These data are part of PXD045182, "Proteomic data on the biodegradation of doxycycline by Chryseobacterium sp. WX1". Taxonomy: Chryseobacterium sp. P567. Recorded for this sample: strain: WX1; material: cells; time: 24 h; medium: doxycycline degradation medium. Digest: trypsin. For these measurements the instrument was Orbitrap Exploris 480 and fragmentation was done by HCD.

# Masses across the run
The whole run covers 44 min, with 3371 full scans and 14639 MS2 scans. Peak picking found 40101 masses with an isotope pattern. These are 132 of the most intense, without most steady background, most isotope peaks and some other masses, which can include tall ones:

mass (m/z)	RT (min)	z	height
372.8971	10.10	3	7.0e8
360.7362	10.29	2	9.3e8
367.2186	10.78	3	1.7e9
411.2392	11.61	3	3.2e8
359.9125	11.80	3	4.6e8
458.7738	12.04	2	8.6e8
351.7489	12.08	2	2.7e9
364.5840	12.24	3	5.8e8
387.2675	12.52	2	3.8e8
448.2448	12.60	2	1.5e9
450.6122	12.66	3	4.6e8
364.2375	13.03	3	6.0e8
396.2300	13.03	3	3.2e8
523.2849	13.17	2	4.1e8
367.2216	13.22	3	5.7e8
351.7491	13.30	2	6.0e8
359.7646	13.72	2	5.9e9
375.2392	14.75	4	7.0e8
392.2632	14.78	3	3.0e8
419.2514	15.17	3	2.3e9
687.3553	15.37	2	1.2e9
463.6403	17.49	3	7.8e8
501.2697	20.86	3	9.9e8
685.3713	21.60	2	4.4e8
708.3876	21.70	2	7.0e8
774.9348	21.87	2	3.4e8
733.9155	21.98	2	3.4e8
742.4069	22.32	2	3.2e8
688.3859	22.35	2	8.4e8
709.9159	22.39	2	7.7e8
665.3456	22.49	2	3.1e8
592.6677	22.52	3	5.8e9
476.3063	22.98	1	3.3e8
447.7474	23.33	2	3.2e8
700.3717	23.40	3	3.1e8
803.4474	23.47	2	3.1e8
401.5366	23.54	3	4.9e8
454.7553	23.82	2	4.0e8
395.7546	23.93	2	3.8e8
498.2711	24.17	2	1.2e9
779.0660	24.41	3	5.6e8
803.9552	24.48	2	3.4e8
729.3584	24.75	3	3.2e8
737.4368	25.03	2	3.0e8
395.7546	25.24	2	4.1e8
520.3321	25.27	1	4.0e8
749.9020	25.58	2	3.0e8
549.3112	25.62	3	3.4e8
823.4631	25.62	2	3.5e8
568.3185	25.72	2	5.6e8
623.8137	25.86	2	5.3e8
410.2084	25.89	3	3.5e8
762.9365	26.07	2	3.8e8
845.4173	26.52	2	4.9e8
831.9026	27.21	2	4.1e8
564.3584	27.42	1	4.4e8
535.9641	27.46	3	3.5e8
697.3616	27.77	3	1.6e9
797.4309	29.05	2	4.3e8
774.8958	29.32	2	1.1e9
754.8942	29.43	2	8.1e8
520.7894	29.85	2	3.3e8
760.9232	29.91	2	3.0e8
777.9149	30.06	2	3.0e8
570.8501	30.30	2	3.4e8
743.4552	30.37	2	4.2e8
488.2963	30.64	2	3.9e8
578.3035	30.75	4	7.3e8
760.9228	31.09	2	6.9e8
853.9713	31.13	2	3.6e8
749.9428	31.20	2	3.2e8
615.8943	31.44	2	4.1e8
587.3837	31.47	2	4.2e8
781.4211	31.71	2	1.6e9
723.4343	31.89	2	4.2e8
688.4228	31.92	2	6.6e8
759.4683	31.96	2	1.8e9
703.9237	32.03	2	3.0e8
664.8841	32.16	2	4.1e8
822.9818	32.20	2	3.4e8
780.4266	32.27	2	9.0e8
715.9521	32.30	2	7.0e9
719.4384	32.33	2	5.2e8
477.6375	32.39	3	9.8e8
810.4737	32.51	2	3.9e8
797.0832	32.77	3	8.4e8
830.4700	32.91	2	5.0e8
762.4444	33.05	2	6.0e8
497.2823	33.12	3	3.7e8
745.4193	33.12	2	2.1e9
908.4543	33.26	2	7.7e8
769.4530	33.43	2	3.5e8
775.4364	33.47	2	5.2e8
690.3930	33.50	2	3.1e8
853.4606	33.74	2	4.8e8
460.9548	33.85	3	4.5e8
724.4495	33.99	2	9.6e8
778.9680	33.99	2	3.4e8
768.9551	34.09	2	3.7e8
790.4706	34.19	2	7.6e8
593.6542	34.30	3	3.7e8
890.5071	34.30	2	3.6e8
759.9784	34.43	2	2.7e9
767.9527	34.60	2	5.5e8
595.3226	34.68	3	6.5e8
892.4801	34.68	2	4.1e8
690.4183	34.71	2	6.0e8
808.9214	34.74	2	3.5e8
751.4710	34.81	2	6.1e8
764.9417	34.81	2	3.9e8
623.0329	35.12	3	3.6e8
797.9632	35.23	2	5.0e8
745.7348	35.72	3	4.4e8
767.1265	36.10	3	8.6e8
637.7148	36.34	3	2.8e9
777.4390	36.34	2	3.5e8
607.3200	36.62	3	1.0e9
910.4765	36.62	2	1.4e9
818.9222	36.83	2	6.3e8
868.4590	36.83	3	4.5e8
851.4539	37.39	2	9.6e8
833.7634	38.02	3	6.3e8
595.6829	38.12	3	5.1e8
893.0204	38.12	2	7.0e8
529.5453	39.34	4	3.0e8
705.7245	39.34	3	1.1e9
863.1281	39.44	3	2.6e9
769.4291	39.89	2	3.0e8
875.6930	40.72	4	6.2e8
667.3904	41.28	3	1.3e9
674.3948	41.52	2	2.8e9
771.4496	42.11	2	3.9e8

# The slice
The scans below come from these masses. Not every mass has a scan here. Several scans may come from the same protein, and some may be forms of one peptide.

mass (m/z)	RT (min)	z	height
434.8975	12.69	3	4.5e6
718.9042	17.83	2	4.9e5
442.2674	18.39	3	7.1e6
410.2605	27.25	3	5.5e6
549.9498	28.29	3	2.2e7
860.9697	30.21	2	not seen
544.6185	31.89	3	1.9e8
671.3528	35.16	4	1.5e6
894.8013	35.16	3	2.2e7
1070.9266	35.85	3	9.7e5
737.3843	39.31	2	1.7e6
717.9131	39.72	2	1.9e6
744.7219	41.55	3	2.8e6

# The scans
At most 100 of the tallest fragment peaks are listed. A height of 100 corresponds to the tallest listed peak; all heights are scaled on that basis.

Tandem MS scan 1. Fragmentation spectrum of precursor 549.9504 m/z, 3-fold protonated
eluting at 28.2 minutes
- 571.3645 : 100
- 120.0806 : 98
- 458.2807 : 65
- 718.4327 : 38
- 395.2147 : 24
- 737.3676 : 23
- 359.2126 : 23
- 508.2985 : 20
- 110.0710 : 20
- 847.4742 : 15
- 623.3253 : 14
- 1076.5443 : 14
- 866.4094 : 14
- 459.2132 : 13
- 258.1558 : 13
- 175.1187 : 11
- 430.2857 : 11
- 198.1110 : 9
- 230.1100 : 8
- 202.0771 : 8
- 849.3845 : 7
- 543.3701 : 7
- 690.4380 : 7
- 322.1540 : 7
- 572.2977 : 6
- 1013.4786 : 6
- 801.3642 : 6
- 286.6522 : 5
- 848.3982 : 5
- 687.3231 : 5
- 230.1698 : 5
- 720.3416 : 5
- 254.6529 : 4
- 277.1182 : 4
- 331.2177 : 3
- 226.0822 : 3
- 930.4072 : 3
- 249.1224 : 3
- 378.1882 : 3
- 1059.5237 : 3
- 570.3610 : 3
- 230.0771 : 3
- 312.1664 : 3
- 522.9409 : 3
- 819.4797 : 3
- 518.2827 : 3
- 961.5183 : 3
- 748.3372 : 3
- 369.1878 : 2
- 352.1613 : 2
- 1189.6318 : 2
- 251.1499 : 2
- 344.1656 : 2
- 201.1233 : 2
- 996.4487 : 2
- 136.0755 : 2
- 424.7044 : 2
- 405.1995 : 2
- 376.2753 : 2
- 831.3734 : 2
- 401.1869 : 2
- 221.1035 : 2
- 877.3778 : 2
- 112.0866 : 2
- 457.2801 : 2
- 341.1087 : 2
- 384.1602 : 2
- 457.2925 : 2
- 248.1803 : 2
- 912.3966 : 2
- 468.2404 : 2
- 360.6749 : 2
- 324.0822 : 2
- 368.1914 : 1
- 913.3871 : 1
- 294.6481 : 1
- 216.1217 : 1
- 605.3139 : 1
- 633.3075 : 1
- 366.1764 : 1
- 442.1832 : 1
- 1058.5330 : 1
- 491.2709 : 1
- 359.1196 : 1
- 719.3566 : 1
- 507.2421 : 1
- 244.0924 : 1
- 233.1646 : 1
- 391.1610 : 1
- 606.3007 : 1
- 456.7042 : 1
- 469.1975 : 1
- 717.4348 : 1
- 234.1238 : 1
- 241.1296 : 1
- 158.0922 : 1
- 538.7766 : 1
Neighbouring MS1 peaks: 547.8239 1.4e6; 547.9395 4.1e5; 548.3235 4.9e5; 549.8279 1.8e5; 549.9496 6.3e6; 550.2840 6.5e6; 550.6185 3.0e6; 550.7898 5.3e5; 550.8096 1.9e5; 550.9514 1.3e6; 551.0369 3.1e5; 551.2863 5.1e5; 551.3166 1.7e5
Plausible peptides:
  [TMT6plex]-EVLFENDLHM[Oxidation]R (almost certain)
Labelled peaks:
175.1187,y1+
322.1540,y2+
459.2132,y3+
230.1100,y3++
572.2977,y4+
286.6522,y4++
687.3231,y5+
344.1656,y5++
801.3642,y6+
401.1869,y6++
930.4072,y7+
359.2126,b1+
458.2807,b2+
571.3645,b3+
718.4327,b4+
847.4742,b5+
961.5183,b6+
1076.5443,b7+
1189.6318,b8+
737.3676,b10++
158.0922,y1-NH3+
258.1558,y2-CH4SO+
395.2147,y3-CH4SO+
442.1832,y3-NH3+
198.1110,y3-CH4SO++
508.2985,y4-CH4SO+
254.6529,y4-CH4SO++
623.3253,y5-CH4SO+
312.1664,y5-CH4SO++
369.1878,y6-CH4SO++
866.4094,y7-CH4SO+
912.3966,y7-H2O+
913.3871,y7-NH3+
456.7042,y7-H2O++
1013.4786,y8-CH4SO+
1058.5330,b7-H2O+
1059.5237,b7-NH3+
331.2177,a1+
430.2857,a2+
543.3701,a3+
690.4380,a4+
819.4797,a5+
226.0822,EN-H2O internal
230.0771,ND internal
244.0924,EN internal
249.1224,FE-CO internal
251.1499,LH internal
277.1182,FE internal
341.1087,END-H2O internal
359.1196,END internal
366.1764,DLH internal
391.1610,FEN internal
110.0710,immonium H
112.0866,immonium R-NH3
120.0806,immonium F
230.1698,cleaved tag

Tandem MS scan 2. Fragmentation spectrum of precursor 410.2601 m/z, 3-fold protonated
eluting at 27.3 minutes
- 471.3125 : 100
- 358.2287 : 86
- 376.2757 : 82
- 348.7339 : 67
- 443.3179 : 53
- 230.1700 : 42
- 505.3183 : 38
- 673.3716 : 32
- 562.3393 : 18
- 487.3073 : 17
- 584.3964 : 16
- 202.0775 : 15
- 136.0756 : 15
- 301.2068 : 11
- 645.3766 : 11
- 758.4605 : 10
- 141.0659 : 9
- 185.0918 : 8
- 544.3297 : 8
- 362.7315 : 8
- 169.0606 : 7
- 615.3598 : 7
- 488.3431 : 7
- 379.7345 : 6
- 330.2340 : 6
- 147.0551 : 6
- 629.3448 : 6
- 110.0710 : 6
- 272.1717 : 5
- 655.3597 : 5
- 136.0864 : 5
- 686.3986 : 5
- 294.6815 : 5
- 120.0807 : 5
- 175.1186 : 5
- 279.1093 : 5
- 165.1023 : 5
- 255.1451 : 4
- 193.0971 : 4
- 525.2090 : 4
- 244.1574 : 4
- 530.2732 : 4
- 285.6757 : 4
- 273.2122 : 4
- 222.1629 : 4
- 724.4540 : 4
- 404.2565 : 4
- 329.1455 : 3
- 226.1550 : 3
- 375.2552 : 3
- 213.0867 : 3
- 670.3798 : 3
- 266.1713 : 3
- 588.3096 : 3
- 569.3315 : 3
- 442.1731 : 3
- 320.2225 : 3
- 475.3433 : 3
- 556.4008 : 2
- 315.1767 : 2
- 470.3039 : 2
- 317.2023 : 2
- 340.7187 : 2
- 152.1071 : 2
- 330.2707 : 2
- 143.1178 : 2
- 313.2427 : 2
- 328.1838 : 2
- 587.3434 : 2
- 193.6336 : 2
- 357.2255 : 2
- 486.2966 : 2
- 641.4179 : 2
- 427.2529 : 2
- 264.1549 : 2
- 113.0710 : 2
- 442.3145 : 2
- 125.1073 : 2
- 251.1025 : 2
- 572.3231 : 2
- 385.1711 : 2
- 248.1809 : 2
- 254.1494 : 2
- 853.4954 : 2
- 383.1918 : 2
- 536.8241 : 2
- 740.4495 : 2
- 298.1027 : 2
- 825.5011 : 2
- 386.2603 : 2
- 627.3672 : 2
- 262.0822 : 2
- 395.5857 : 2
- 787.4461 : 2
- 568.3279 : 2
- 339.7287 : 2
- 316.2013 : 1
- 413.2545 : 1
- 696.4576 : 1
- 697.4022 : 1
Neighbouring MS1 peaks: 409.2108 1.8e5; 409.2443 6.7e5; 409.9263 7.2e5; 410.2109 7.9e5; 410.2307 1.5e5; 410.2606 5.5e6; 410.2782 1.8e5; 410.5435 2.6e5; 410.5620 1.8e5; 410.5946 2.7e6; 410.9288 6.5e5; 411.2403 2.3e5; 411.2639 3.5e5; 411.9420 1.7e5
Plausible peptides:
  [TMT6plex]-AGILT[Dehydrated]GEK[TMT6plex] (highly likely)
Labelled peaks:
376.2757,y1+
505.3183,y2+
562.3393,y3+
645.3766,y4+
758.4605,y5+
379.7345,y5++
301.2068,b1+
358.2287,b2+
471.3125,b3+
584.3964,b4+
724.4540,b6+
853.4954,b7+
487.3073,y2-H2O+
244.1574,y2-H2O++
544.3297,y3-H2O+
627.3672,y4-H2O+
740.4495,y5-H2O+
273.2122,a1+
330.2340,a2+
443.3179,a3+
556.4008,a4+
696.4576,a6+
825.5011,a7+
404.2565,precursor-H2O+++
113.0710,T[Dehydrated]G-CO internal
141.0659,T[Dehydrated]G internal
254.1494,LT[Dehydrated]G internal
383.1918,LT[Dehydrated]GE internal
230.1700,cleaved tag

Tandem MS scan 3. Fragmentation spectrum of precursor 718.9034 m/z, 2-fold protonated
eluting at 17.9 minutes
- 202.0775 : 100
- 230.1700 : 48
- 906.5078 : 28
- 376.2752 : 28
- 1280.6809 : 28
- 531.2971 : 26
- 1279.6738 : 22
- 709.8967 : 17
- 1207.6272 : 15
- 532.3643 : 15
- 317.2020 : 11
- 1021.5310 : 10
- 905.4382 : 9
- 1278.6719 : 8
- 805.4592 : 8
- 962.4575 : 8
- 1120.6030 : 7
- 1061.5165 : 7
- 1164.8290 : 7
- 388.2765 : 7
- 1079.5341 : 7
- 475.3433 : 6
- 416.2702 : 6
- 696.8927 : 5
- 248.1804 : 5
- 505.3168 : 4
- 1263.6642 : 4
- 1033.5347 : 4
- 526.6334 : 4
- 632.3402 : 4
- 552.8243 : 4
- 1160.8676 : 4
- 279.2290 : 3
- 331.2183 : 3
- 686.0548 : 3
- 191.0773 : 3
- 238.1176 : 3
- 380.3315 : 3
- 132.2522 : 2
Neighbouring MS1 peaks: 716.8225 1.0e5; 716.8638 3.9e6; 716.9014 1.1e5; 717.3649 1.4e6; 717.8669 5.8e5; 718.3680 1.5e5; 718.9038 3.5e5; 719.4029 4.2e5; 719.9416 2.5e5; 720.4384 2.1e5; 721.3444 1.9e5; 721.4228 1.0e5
Plausible peptides:
  [TMT6plex]-SVDTSGEGVK[TMT6plex] (almost certain)
Labelled peaks:
376.2752,y1+
475.3433,y2+
532.3643,y3+
805.4592,y6+
906.5078,y7+
1021.5310,y8+
1120.6030,y9+
317.2020,b1+
416.2702,b2+
531.2971,b3+
632.3402,b4+
905.4382,b7+
962.4575,b8+
388.2765,a2+
709.8967,precursor-H2O++
230.1700,cleaved tag

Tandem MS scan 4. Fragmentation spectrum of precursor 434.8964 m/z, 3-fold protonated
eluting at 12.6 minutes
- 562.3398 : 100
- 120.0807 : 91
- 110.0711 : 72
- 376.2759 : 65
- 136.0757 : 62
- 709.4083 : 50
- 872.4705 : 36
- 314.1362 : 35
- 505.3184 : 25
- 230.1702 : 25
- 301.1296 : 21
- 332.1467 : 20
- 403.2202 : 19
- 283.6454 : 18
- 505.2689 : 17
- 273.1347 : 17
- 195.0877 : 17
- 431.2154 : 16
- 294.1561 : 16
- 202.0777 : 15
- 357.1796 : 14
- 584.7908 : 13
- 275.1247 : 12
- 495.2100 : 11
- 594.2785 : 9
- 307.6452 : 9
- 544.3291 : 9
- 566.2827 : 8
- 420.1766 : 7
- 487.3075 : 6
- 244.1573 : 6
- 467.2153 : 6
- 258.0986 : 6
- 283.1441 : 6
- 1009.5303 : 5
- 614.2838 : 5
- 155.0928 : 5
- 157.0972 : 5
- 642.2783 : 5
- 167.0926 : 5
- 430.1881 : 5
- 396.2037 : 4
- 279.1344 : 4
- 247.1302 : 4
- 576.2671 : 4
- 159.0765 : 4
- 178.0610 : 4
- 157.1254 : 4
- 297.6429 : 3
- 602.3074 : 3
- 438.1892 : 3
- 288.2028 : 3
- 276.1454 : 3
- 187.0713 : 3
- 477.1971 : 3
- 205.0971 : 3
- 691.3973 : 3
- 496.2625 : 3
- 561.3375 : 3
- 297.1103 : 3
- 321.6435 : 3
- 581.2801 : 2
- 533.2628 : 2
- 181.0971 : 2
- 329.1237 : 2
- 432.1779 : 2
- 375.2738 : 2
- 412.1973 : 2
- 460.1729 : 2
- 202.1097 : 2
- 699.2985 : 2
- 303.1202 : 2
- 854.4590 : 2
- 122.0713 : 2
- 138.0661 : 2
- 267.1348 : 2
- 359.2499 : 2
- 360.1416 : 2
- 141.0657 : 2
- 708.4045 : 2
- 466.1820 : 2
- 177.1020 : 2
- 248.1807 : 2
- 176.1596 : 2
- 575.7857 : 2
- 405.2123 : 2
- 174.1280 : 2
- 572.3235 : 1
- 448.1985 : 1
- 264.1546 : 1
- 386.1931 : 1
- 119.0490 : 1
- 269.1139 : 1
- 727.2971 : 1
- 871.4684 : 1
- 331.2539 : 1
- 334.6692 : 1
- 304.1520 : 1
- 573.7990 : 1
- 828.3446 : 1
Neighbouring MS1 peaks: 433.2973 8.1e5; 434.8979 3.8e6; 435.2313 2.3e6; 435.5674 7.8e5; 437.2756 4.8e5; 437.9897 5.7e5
Plausible peptides:
  VGHHYFGEK[TMT6plex] (almost certain)
Labelled peaks:
376.2759,y1+
505.3184,y2+
562.3398,y3+
709.4083,y4+
872.4705,y5+
1009.5303,y6+
505.2689,y6++
573.7990,y7++
602.3074,y8++
157.0972,b2+
294.1561,b3+
431.2154,b4+
594.2785,b5+
297.6429,b5++
359.2499,y1-NH3+
487.3075,y2-H2O+
244.1573,y2-H2O++
544.3291,y3-H2O+
691.3973,y4-H2O+
854.4590,y5-H2O+
496.2625,y6-H2O++
276.1454,b3-H2O+
576.2671,b5-H2O+
403.2202,a4+
566.2827,a5+
159.0765,GE-CO internal
167.0926,GH-CO internal
177.1020,FG-CO internal
187.0713,GE internal
195.0877,GH internal
205.0971,FG internal
247.1302,HH-CO internal
273.1347,HY-CO internal
275.1247,HH internal
301.1296,HY internal
332.1467,GHH internal
438.1892,HHY internal
448.1985,HYF internal
495.2100,GHHY internal
110.0711,immonium H
120.0807,immonium F
136.0757,immonium Y
230.1702,cleaved tag

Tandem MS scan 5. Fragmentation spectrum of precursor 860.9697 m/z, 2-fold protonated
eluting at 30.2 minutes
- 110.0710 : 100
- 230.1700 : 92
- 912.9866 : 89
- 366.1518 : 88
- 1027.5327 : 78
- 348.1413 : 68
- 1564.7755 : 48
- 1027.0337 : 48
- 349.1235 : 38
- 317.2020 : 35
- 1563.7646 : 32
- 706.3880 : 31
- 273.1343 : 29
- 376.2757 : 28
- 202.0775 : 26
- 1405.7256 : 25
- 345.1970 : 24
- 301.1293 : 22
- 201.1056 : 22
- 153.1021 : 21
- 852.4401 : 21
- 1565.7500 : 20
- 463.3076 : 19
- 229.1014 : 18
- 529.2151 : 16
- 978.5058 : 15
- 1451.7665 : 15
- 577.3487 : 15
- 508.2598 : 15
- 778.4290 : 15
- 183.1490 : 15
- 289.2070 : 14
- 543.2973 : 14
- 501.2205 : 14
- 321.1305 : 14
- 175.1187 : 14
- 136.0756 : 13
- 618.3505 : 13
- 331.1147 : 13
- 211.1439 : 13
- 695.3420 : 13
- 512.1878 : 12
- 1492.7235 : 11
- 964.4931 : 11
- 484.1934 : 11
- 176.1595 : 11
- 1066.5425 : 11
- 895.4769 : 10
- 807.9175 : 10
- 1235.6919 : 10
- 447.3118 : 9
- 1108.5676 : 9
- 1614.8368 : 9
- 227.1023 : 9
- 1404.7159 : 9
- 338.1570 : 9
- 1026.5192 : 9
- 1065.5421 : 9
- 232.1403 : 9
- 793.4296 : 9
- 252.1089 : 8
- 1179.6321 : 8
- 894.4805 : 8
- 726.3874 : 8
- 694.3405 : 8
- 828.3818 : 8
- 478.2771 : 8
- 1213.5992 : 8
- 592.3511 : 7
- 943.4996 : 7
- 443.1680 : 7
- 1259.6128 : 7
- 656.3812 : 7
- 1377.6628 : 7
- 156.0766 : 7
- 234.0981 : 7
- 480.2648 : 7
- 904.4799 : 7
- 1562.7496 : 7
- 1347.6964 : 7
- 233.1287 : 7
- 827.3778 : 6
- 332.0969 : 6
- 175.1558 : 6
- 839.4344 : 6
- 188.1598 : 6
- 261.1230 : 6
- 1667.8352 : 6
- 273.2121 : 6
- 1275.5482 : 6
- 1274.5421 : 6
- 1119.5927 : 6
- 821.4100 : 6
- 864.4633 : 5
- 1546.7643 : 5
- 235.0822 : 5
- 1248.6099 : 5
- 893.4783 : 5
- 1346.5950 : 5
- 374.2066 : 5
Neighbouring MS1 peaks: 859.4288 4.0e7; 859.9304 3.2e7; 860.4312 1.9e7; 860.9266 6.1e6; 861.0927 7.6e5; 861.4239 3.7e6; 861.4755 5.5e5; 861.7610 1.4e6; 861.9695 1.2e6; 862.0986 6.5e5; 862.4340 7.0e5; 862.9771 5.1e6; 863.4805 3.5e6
Plausible peptides:
  [TMT6plex]-SPELTGEWESK[TMT6plex] (more likely than not)
Labelled peaks:
376.2757,y1+
463.3076,y2+
592.3511,y3+
778.4290,y4+
964.4931,y6+
1065.5421,y7+
1404.7159,y10+
317.2020,b1+
543.2973,b3+
656.3812,b4+
943.4996,b7+
289.2070,a1+
852.4401,precursor-NH3++
230.1700,cleaved tag
1066.5425,y7+ 13C

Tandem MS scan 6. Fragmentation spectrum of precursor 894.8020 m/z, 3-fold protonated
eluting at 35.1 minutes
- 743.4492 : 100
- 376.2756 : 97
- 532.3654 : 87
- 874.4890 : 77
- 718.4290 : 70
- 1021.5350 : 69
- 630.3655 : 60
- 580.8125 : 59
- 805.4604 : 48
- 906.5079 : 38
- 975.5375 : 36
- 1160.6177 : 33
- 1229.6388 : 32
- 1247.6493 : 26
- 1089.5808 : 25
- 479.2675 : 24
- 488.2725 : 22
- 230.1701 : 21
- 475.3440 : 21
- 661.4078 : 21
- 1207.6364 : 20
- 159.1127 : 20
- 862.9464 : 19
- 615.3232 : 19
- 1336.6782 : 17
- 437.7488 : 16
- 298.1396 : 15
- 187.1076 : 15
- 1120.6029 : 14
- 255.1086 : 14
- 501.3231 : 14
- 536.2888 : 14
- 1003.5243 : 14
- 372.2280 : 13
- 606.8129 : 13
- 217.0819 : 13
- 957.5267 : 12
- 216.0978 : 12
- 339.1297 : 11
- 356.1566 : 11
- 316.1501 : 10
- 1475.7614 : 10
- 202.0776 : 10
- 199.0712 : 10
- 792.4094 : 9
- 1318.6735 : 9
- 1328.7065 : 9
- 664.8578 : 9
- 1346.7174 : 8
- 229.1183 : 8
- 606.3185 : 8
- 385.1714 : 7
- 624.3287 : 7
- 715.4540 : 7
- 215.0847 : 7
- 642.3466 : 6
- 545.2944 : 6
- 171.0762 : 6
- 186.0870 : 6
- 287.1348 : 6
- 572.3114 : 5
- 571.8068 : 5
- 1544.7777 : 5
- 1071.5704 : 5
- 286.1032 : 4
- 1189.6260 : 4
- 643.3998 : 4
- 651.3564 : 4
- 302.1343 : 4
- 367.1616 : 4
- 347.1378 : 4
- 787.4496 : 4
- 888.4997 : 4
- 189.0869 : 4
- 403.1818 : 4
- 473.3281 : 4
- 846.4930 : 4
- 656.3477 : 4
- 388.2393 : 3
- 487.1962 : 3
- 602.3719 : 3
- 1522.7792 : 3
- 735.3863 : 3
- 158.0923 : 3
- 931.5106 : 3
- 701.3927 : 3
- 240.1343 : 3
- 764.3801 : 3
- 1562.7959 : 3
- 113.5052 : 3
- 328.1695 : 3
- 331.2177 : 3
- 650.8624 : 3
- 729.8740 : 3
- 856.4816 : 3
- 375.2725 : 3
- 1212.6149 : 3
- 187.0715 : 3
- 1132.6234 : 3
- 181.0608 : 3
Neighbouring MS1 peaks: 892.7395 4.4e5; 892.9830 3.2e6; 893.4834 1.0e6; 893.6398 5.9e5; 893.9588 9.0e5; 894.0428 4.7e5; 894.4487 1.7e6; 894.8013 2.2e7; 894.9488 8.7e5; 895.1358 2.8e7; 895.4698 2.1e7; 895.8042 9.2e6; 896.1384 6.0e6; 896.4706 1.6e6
Against scan 3, the neutral mass is about 1245.59 Da heavier. The peaks in common include scan 3's y1+, y2+, y3+, y6+, y7+, y8+ and y9+. Moved by the same mass: scan 3's b1+ to 1562.7959 (b13+ here).
Plausible peptides:
  [TMT6plex]-TGIEIMTNASVESVDTSGEGVK[TMT6plex] (almost certain)
Labelled peaks:
376.2756,y1+
475.3440,y2+
532.3654,y3+
661.4078,y4+
718.4290,y5+
805.4604,y6+
906.5079,y7+
1021.5350,y8+
1120.6029,y9+
1207.6364,y10+
1336.6782,y11+
1522.7792,y13+
331.2177,b1+
388.2393,b2+
501.3231,b3+
630.3655,b4+
743.4492,b5+
874.4890,b6+
975.5375,b7+
1089.5808,b8+
1160.6177,b9+
1247.6493,b10+
1346.7174,b11+
1475.7614,b12+
1562.7959,b13+
643.3998,y4-H2O+
787.4496,y6-H2O+
888.4997,y7-H2O+
1003.5243,y8-H2O+
1189.6260,y10-H2O+
1318.6735,y11-H2O+
856.4816,b6-H2O+
957.5267,b7-H2O+
1071.5704,b8-H2O+
1229.6388,b10-H2O+
1328.7065,b11-H2O+
1544.7777,b13-H2O+
473.3281,a3+
602.3719,a4+
715.4540,a5+
846.4930,a6+
1132.6234,a9+
158.0923,NA-CO internal
159.1127,SV-CO internal
171.0762,TS-H2O internal
186.0870,NA internal
187.0715,GE internal
187.1076,SV internal
189.0869,TS internal
199.0712,ES-H2O internal
216.0978,TN internal
217.0819,ES internal
229.1183,VE internal
287.1348,TNA internal
298.1396,SVE-H2O internal
302.1343,SVD internal
316.1501,SVE internal
347.1378,MTN internal
403.1818,SVES internal
230.1701,cleaved tag

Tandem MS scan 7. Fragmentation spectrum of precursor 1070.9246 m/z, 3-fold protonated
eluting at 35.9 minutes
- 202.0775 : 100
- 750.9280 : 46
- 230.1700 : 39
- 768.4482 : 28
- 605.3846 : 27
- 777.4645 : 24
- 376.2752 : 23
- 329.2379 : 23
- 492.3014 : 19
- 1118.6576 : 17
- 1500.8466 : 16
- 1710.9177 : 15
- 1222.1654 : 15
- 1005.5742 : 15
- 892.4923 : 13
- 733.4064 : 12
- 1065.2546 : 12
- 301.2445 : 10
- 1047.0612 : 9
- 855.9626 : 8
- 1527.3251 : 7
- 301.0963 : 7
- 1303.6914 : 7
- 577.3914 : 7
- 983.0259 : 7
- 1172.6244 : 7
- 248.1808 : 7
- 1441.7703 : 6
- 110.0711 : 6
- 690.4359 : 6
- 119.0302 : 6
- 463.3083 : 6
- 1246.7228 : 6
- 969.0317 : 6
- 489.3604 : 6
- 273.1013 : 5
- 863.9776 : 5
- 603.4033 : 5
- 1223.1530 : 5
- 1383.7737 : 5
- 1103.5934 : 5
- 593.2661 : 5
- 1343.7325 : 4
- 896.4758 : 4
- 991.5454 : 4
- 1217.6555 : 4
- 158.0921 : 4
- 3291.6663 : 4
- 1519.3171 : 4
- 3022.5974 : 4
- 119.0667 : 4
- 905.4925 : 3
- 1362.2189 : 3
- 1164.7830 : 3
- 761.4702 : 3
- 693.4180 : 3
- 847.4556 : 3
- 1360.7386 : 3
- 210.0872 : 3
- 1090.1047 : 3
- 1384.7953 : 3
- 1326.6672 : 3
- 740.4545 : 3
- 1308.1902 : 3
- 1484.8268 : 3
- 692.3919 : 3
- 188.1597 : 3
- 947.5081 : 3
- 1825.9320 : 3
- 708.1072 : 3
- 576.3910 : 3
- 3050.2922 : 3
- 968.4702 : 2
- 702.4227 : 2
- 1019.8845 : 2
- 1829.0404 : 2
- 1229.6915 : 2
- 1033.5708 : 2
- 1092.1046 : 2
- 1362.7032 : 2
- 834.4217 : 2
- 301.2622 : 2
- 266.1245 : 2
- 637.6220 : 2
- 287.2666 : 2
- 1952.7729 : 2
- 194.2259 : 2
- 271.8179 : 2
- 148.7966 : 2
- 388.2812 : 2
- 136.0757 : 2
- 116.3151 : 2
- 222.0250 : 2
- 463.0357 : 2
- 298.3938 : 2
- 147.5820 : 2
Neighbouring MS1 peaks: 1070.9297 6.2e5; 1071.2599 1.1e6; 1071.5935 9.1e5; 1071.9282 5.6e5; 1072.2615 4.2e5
Plausible peptides:
  [TMT6plex]-VYLYPYK[TMT6plex]DPETHQLLDSSNLK[TMT6plex] (almost certain)
Labelled peaks:
376.2752,y1+
489.3604,y2+
603.4033,y3+
690.4359,y4+
777.4645,y5+
892.4923,y6+
1005.5742,y7+
1118.6576,y8+
1246.7228,y9+
1383.7737,y10+
692.3919,y10++
1484.8268,y11+
1710.9177,y13+
855.9626,y13++
1825.9320,y14+
1092.1046,y15++
1222.1654,y17++
1303.6914,y18++
1441.7703,y20++
329.2379,b1+
492.3014,b2+
605.3846,b3+
768.4482,b4+
693.4180,b7++
1500.8466,b8+
750.9280,b8++
863.9776,b10++
983.0259,b12++
1047.0612,b13++
1103.5934,b14++
1217.6555,b16++
1229.6915,y9-NH3+
847.4556,y13-NH3++
905.4925,b11-H2O++
301.2445,a1+
577.3914,a3+
740.4545,a4+
1065.2546,precursor-NH3+++
266.1245,HQ internal
593.2661,PETHQ internal
733.4064,PYK[TMT6plex]D internal
110.0711,immonium H
136.0757,immonium Y
230.1700,cleaved tag

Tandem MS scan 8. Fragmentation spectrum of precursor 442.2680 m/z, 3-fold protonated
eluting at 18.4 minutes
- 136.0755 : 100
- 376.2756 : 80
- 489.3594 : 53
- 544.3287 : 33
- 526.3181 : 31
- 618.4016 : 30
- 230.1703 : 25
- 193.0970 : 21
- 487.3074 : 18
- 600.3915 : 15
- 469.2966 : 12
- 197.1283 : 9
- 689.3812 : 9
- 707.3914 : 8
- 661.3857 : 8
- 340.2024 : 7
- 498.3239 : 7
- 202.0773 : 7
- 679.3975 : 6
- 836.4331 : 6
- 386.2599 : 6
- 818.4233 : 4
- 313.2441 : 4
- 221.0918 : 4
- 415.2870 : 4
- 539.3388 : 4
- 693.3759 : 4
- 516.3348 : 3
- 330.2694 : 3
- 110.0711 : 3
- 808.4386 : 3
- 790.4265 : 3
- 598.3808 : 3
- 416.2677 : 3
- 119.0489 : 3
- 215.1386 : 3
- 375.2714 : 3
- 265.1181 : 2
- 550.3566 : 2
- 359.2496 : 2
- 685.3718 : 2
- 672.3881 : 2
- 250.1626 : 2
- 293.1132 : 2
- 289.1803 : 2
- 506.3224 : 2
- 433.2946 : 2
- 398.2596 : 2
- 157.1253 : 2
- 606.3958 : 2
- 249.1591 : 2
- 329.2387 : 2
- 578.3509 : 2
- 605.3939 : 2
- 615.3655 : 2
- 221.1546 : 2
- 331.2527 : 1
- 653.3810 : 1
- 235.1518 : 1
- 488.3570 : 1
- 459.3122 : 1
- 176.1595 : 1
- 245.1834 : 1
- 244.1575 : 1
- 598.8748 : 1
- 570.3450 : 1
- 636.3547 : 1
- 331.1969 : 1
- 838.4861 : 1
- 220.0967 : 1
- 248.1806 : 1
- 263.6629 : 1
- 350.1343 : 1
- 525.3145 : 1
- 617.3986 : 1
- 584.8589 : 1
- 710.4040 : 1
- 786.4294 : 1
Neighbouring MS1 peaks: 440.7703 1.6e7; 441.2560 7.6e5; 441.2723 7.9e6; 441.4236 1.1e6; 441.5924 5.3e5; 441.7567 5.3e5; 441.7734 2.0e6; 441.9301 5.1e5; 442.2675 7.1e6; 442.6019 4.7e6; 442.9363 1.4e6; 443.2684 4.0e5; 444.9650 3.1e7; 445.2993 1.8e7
Plausible peptides:
  EK[TMT6plex]GYEIK[TMT6plex] (almost certain)
Labelled peaks:
376.2756,y1+
489.3594,y2+
245.1834,y2++
618.4016,y3+
838.4861,y5+
598.3808,y6++
487.3074,b2+
244.1575,b2++
544.3287,b3+
707.3914,b4+
836.4331,b5+
359.2496,y1-NH3+
600.3915,y3-H2O+
469.2966,b2-H2O+
235.1518,b2-H2O++
526.3181,b3-H2O+
263.6629,b3-H2O++
689.3812,b4-H2O+
818.4233,b5-H2O+
459.3122,a2+
516.3348,a3+
679.3975,a4+
808.4386,a5+
193.0970,GY-CO internal
221.0918,GY internal
265.1181,YE-CO internal
293.1132,YE internal
350.1343,GYE internal
415.2870,K[TMT6plex]G internal
578.3509,K[TMT6plex]GY internal
136.0755,immonium Y
230.1703,cleaved tag

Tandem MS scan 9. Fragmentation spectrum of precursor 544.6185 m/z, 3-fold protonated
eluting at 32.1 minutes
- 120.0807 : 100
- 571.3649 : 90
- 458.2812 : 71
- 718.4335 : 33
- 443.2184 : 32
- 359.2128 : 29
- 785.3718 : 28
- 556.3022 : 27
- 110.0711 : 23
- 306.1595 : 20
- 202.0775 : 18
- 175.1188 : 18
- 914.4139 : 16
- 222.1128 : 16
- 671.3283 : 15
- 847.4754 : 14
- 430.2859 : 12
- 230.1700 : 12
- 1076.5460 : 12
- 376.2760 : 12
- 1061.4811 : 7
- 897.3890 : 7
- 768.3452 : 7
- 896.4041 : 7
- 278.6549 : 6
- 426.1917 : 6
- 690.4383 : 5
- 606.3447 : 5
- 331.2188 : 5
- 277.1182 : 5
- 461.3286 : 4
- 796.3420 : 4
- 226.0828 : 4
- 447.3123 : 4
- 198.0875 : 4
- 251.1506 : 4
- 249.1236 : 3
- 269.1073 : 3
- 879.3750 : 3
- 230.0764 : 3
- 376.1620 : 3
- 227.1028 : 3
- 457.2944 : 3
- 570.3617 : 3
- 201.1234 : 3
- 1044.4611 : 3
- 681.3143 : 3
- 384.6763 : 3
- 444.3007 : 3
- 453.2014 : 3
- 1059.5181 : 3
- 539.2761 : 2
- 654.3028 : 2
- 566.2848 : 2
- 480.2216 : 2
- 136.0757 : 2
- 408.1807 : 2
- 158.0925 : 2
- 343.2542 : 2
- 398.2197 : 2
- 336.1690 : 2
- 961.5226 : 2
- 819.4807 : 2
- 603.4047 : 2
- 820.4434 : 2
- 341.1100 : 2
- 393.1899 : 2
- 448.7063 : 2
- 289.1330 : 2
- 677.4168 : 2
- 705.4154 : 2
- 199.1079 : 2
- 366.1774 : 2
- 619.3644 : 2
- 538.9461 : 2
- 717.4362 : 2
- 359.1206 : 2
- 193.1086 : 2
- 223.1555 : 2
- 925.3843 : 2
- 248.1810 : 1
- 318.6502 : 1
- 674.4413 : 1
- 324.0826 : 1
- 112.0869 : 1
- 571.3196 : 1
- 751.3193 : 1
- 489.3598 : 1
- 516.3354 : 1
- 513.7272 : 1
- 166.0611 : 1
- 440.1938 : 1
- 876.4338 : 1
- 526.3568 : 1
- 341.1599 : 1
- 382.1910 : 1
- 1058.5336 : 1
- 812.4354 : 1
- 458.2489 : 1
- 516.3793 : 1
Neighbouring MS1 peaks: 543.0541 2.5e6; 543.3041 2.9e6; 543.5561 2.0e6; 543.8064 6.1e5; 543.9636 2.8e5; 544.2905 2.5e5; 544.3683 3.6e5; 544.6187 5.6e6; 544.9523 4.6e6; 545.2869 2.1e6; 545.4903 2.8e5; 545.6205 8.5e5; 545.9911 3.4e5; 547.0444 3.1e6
Relative to scan 1, the neutral mass is about 16.00 Da lighter. Shared peaks include scan 1's b1+, b2+, b3+, b4+, b5+, b6+, b7+ and y1+. Moved by the same mass, divided by the ion's charge: that scan's y2+ to 306.1595, y3+ to 443.2184, y3++ to 222.1128, y4+ to 556.3022, y4++ to 278.6549.
Plausible peptides:
  [TMT6plex]-EVLFENDLHMR (almost certain)
Labelled peaks:
175.1188,y1+
306.1595,y2+
443.2184,y3+
222.1128,y3++
556.3022,y4+
278.6549,y4++
671.3283,y5+
336.1690,y5++
785.3718,y6+
393.1899,y6++
914.4139,y7+
1061.4811,y8+
359.2128,b1+
458.2812,b2+
571.3649,b3+
718.4335,b4+
847.4754,b5+
961.5226,b6+
1076.5460,b7+
158.0925,y1-NH3+
289.1330,y2-NH3+
426.1917,y3-NH3+
539.2761,y4-NH3+
654.3028,y5-NH3+
768.3452,y6-NH3+
384.6763,y6-NH3++
896.4041,y7-H2O+
897.3890,y7-NH3+
448.7063,y7-H2O++
1044.4611,y8-NH3+
1058.5336,b7-H2O+
1059.5181,b7-NH3+
331.2188,a1+
430.2859,a2+
690.4383,a4+
819.4807,a5+
538.9461,precursor-NH3+++
223.1555,LH-CO internal
230.0764,ND internal
249.1236,FE-CO internal
251.1506,LH internal
269.1073,HM internal
277.1182,FE internal
341.1100,END-H2O internal
359.1206,END internal
366.1774,DLH internal
382.1910,LHM internal
480.2216,NDLH internal
110.0711,immonium H
112.0869,immonium R-NH3
120.0807,immonium F
230.1700,cleaved tag

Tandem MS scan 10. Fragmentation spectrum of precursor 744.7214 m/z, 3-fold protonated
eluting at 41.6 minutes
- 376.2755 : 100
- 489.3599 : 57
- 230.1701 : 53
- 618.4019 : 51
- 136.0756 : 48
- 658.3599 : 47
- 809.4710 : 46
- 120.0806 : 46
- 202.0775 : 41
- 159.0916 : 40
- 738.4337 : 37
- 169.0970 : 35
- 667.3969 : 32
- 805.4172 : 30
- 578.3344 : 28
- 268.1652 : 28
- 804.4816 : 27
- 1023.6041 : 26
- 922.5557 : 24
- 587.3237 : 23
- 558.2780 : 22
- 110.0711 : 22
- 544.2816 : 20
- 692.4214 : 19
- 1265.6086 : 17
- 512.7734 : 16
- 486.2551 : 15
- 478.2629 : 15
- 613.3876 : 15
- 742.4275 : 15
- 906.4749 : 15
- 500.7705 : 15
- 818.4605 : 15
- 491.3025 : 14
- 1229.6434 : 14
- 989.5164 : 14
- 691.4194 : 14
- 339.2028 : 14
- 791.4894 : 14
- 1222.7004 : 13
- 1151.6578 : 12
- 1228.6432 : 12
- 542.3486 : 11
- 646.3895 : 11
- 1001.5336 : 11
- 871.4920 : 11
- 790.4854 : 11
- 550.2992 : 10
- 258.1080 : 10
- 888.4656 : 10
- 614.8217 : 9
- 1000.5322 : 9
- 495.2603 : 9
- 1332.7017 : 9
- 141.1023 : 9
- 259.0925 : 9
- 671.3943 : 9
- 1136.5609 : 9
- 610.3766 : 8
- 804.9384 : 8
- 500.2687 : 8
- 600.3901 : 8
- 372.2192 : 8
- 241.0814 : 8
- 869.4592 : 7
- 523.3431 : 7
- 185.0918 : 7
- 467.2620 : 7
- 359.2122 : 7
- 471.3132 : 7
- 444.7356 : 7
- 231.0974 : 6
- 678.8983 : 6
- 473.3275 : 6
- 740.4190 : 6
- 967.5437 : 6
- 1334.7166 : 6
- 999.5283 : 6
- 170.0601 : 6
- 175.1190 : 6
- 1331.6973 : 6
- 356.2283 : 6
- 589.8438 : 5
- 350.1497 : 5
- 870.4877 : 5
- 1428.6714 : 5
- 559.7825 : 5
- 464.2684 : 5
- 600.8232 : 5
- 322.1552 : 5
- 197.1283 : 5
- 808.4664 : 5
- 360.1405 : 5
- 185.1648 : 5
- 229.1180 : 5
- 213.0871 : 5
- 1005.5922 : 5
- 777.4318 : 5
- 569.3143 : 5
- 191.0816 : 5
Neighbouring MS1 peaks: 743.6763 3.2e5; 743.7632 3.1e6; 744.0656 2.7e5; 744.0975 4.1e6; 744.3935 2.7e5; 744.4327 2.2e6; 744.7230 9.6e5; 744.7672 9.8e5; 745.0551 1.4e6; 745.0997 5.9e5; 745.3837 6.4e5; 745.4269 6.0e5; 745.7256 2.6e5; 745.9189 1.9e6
Plausible peptides:
  [TMT6plex]-EIDAFTTEEYWELK[TMT6plex] (almost certain)
Labelled peaks:
376.2755,y1+
489.3599,y2+
618.4019,y3+
804.4816,y4+
967.5437,y5+
359.2122,b1+
587.3237,b3+
658.3599,b4+
906.4749,b6+
1136.5609,b8+
1265.6086,b9+
1428.6714,b10+
600.3901,y3-H2O+
569.3143,b3-H2O+
888.4656,b6-H2O+
989.5164,b7-H2O+
360.1405,TEE internal
120.0806,immonium F
136.0756,immonium Y
159.0916,immonium W
230.1701,cleaved tag
Probable co-eluting peptide: [TMT6plex]-QIAAEQELDLVVISDK[TMT6plex], charge 3, m/z 743.76; its peaks: b2+ 471.3132, y2+ 491.3025, b3+ 542.3486, y3+ 578.3344, b4+ 613.3876, y4+ 691.4194, b5+ 742.4275, y5+ 790.4854, b6+ 870.4877, b7+ 999.5283

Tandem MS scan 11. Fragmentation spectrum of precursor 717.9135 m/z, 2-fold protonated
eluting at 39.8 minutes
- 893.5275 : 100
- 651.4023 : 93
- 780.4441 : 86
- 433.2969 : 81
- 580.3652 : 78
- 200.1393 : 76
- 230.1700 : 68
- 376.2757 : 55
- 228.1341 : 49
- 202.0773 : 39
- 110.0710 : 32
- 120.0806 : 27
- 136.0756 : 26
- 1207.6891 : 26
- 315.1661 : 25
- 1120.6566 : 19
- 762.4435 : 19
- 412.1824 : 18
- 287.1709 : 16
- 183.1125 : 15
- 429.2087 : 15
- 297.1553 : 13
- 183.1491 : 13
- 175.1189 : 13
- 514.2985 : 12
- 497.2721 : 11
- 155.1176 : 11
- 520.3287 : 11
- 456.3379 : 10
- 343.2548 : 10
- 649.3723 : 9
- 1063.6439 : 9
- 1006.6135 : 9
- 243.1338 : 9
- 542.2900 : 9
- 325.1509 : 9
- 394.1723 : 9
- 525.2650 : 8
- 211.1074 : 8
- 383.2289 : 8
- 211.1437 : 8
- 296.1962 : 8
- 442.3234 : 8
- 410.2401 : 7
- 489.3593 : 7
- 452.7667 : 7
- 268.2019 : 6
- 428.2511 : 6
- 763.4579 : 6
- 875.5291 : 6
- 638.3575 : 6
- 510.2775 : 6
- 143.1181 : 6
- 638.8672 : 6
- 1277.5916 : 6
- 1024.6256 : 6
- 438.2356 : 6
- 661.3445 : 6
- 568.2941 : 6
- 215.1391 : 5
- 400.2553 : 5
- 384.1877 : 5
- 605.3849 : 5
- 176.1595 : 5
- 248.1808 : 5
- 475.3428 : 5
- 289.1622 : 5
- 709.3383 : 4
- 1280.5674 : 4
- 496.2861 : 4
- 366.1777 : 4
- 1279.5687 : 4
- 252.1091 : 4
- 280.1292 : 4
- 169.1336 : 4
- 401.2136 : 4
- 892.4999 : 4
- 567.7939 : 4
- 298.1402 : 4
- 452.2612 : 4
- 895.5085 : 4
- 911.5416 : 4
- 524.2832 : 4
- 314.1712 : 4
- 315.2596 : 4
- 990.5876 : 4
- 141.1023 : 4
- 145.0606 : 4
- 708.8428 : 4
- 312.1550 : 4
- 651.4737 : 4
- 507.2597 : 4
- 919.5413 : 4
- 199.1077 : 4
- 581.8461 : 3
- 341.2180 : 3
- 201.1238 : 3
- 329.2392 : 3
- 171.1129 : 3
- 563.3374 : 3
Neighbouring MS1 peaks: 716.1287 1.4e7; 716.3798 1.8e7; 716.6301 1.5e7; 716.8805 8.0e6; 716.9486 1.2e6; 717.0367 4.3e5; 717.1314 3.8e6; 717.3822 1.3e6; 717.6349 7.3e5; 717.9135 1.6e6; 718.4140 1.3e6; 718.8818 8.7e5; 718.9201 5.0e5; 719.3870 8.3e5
Plausible peptides:
  NLSGGILEAFGK[TMT6plex] (almost certain)
Labelled peaks:
376.2757,y1+
433.2969,y2+
580.3652,y3+
651.4023,y4+
780.4441,y5+
893.5275,y6+
1006.6135,y7+
1063.6439,y8+
1120.6566,y9+
1207.6891,y10+
228.1341,b2+
315.1661,b3+
429.2087,b5+
542.2900,b6+
563.3374,y3-NH3+
211.1074,b2-NH3+
297.1553,b3-H2O+
298.1402,b3-NH3+
412.1824,b5-NH3+
524.2832,b6-H2O+
525.2650,b6-NH3+
200.1393,a2+
287.1709,a3+
401.2136,a5+
514.2985,a6+
143.1181,GI-CO internal
145.0606,SG internal
171.1129,GI internal
183.1125,LS-H2O internal
201.1238,LS internal
215.1391,LE-CO internal
243.1338,LE internal
314.1712,LEA internal
341.2180,GGIL internal
120.0806,immonium F
230.1700,cleaved tag

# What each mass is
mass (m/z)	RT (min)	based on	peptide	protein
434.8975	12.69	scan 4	VGHHYFGEK[TMT6plex]	Uncharacterized protein (A0AAD0YXI4)
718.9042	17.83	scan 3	[TMT6plex]-SVDTSGEGVK[TMT6plex]	lpdA
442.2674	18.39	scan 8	EK[TMT6plex]GYEIK[TMT6plex]	lpdA
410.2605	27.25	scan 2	[TMT6plex]-AGILT[Dehydrated]GEK[TMT6plex]	Uncharacterized protein (A0AAD0YXI4)
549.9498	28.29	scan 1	[TMT6plex]-EVLFENDLHM[Oxidation]R	Uncharacterized protein (A0AAD0YXI4)
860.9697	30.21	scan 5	[TMT6plex]-SPELTGEWESK[TMT6plex] (uncertain)	DNA topoisomerase (A0AAD1DUX1), if the peptide is right
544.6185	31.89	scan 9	[TMT6plex]-EVLFENDLHMR	Uncharacterized protein (A0AAD0YXI4)
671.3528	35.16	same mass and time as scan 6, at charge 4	[TMT6plex]-TGIEIMTNASVESVDTSGEGVK[TMT6plex]	lpdA
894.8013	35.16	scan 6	[TMT6plex]-TGIEIMTNASVESVDTSGEGVK[TMT6plex]	lpdA
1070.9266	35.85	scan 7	[TMT6plex]-VYLYPYK[TMT6plex]DPETHQLLDSSNLK[TMT6plex]	TonB-dependent receptor (A0A411DQR5)
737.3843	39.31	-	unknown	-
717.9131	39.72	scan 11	NLSGGILEAFGK[TMT6plex]	TonB-dependent receptor (A0A411DQR5)
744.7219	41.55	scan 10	[TMT6plex]-EIDAFTTEEYWELK[TMT6plex]	DNA topoisomerase (A0AAD1DUX1)

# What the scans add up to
- Scans 1, 2, 4 and 9: 3 peptides of Uncharacterized protein (EG352_15865, A0AAD0YXI4, Chryseobacterium indologenes). These scans cover residues 245-253, 260-270 and 408-415 of its 563 residues.
- Scans 3, 6 and 8: 3 peptides of Dihydrolipoyl dehydrogenase (lpdA, A0A411DMB2, Chryseobacterium indologenes). These scans cover residues 225-246 and 365-371 of its 462 residues.
- Scans 7 and 11: 2 peptides of TonB-dependent receptor (EU348_16360, A0A411DQR5, Chryseobacterium indologenes). These scans cover residues 359-370 and 378-398 of its 475 residues.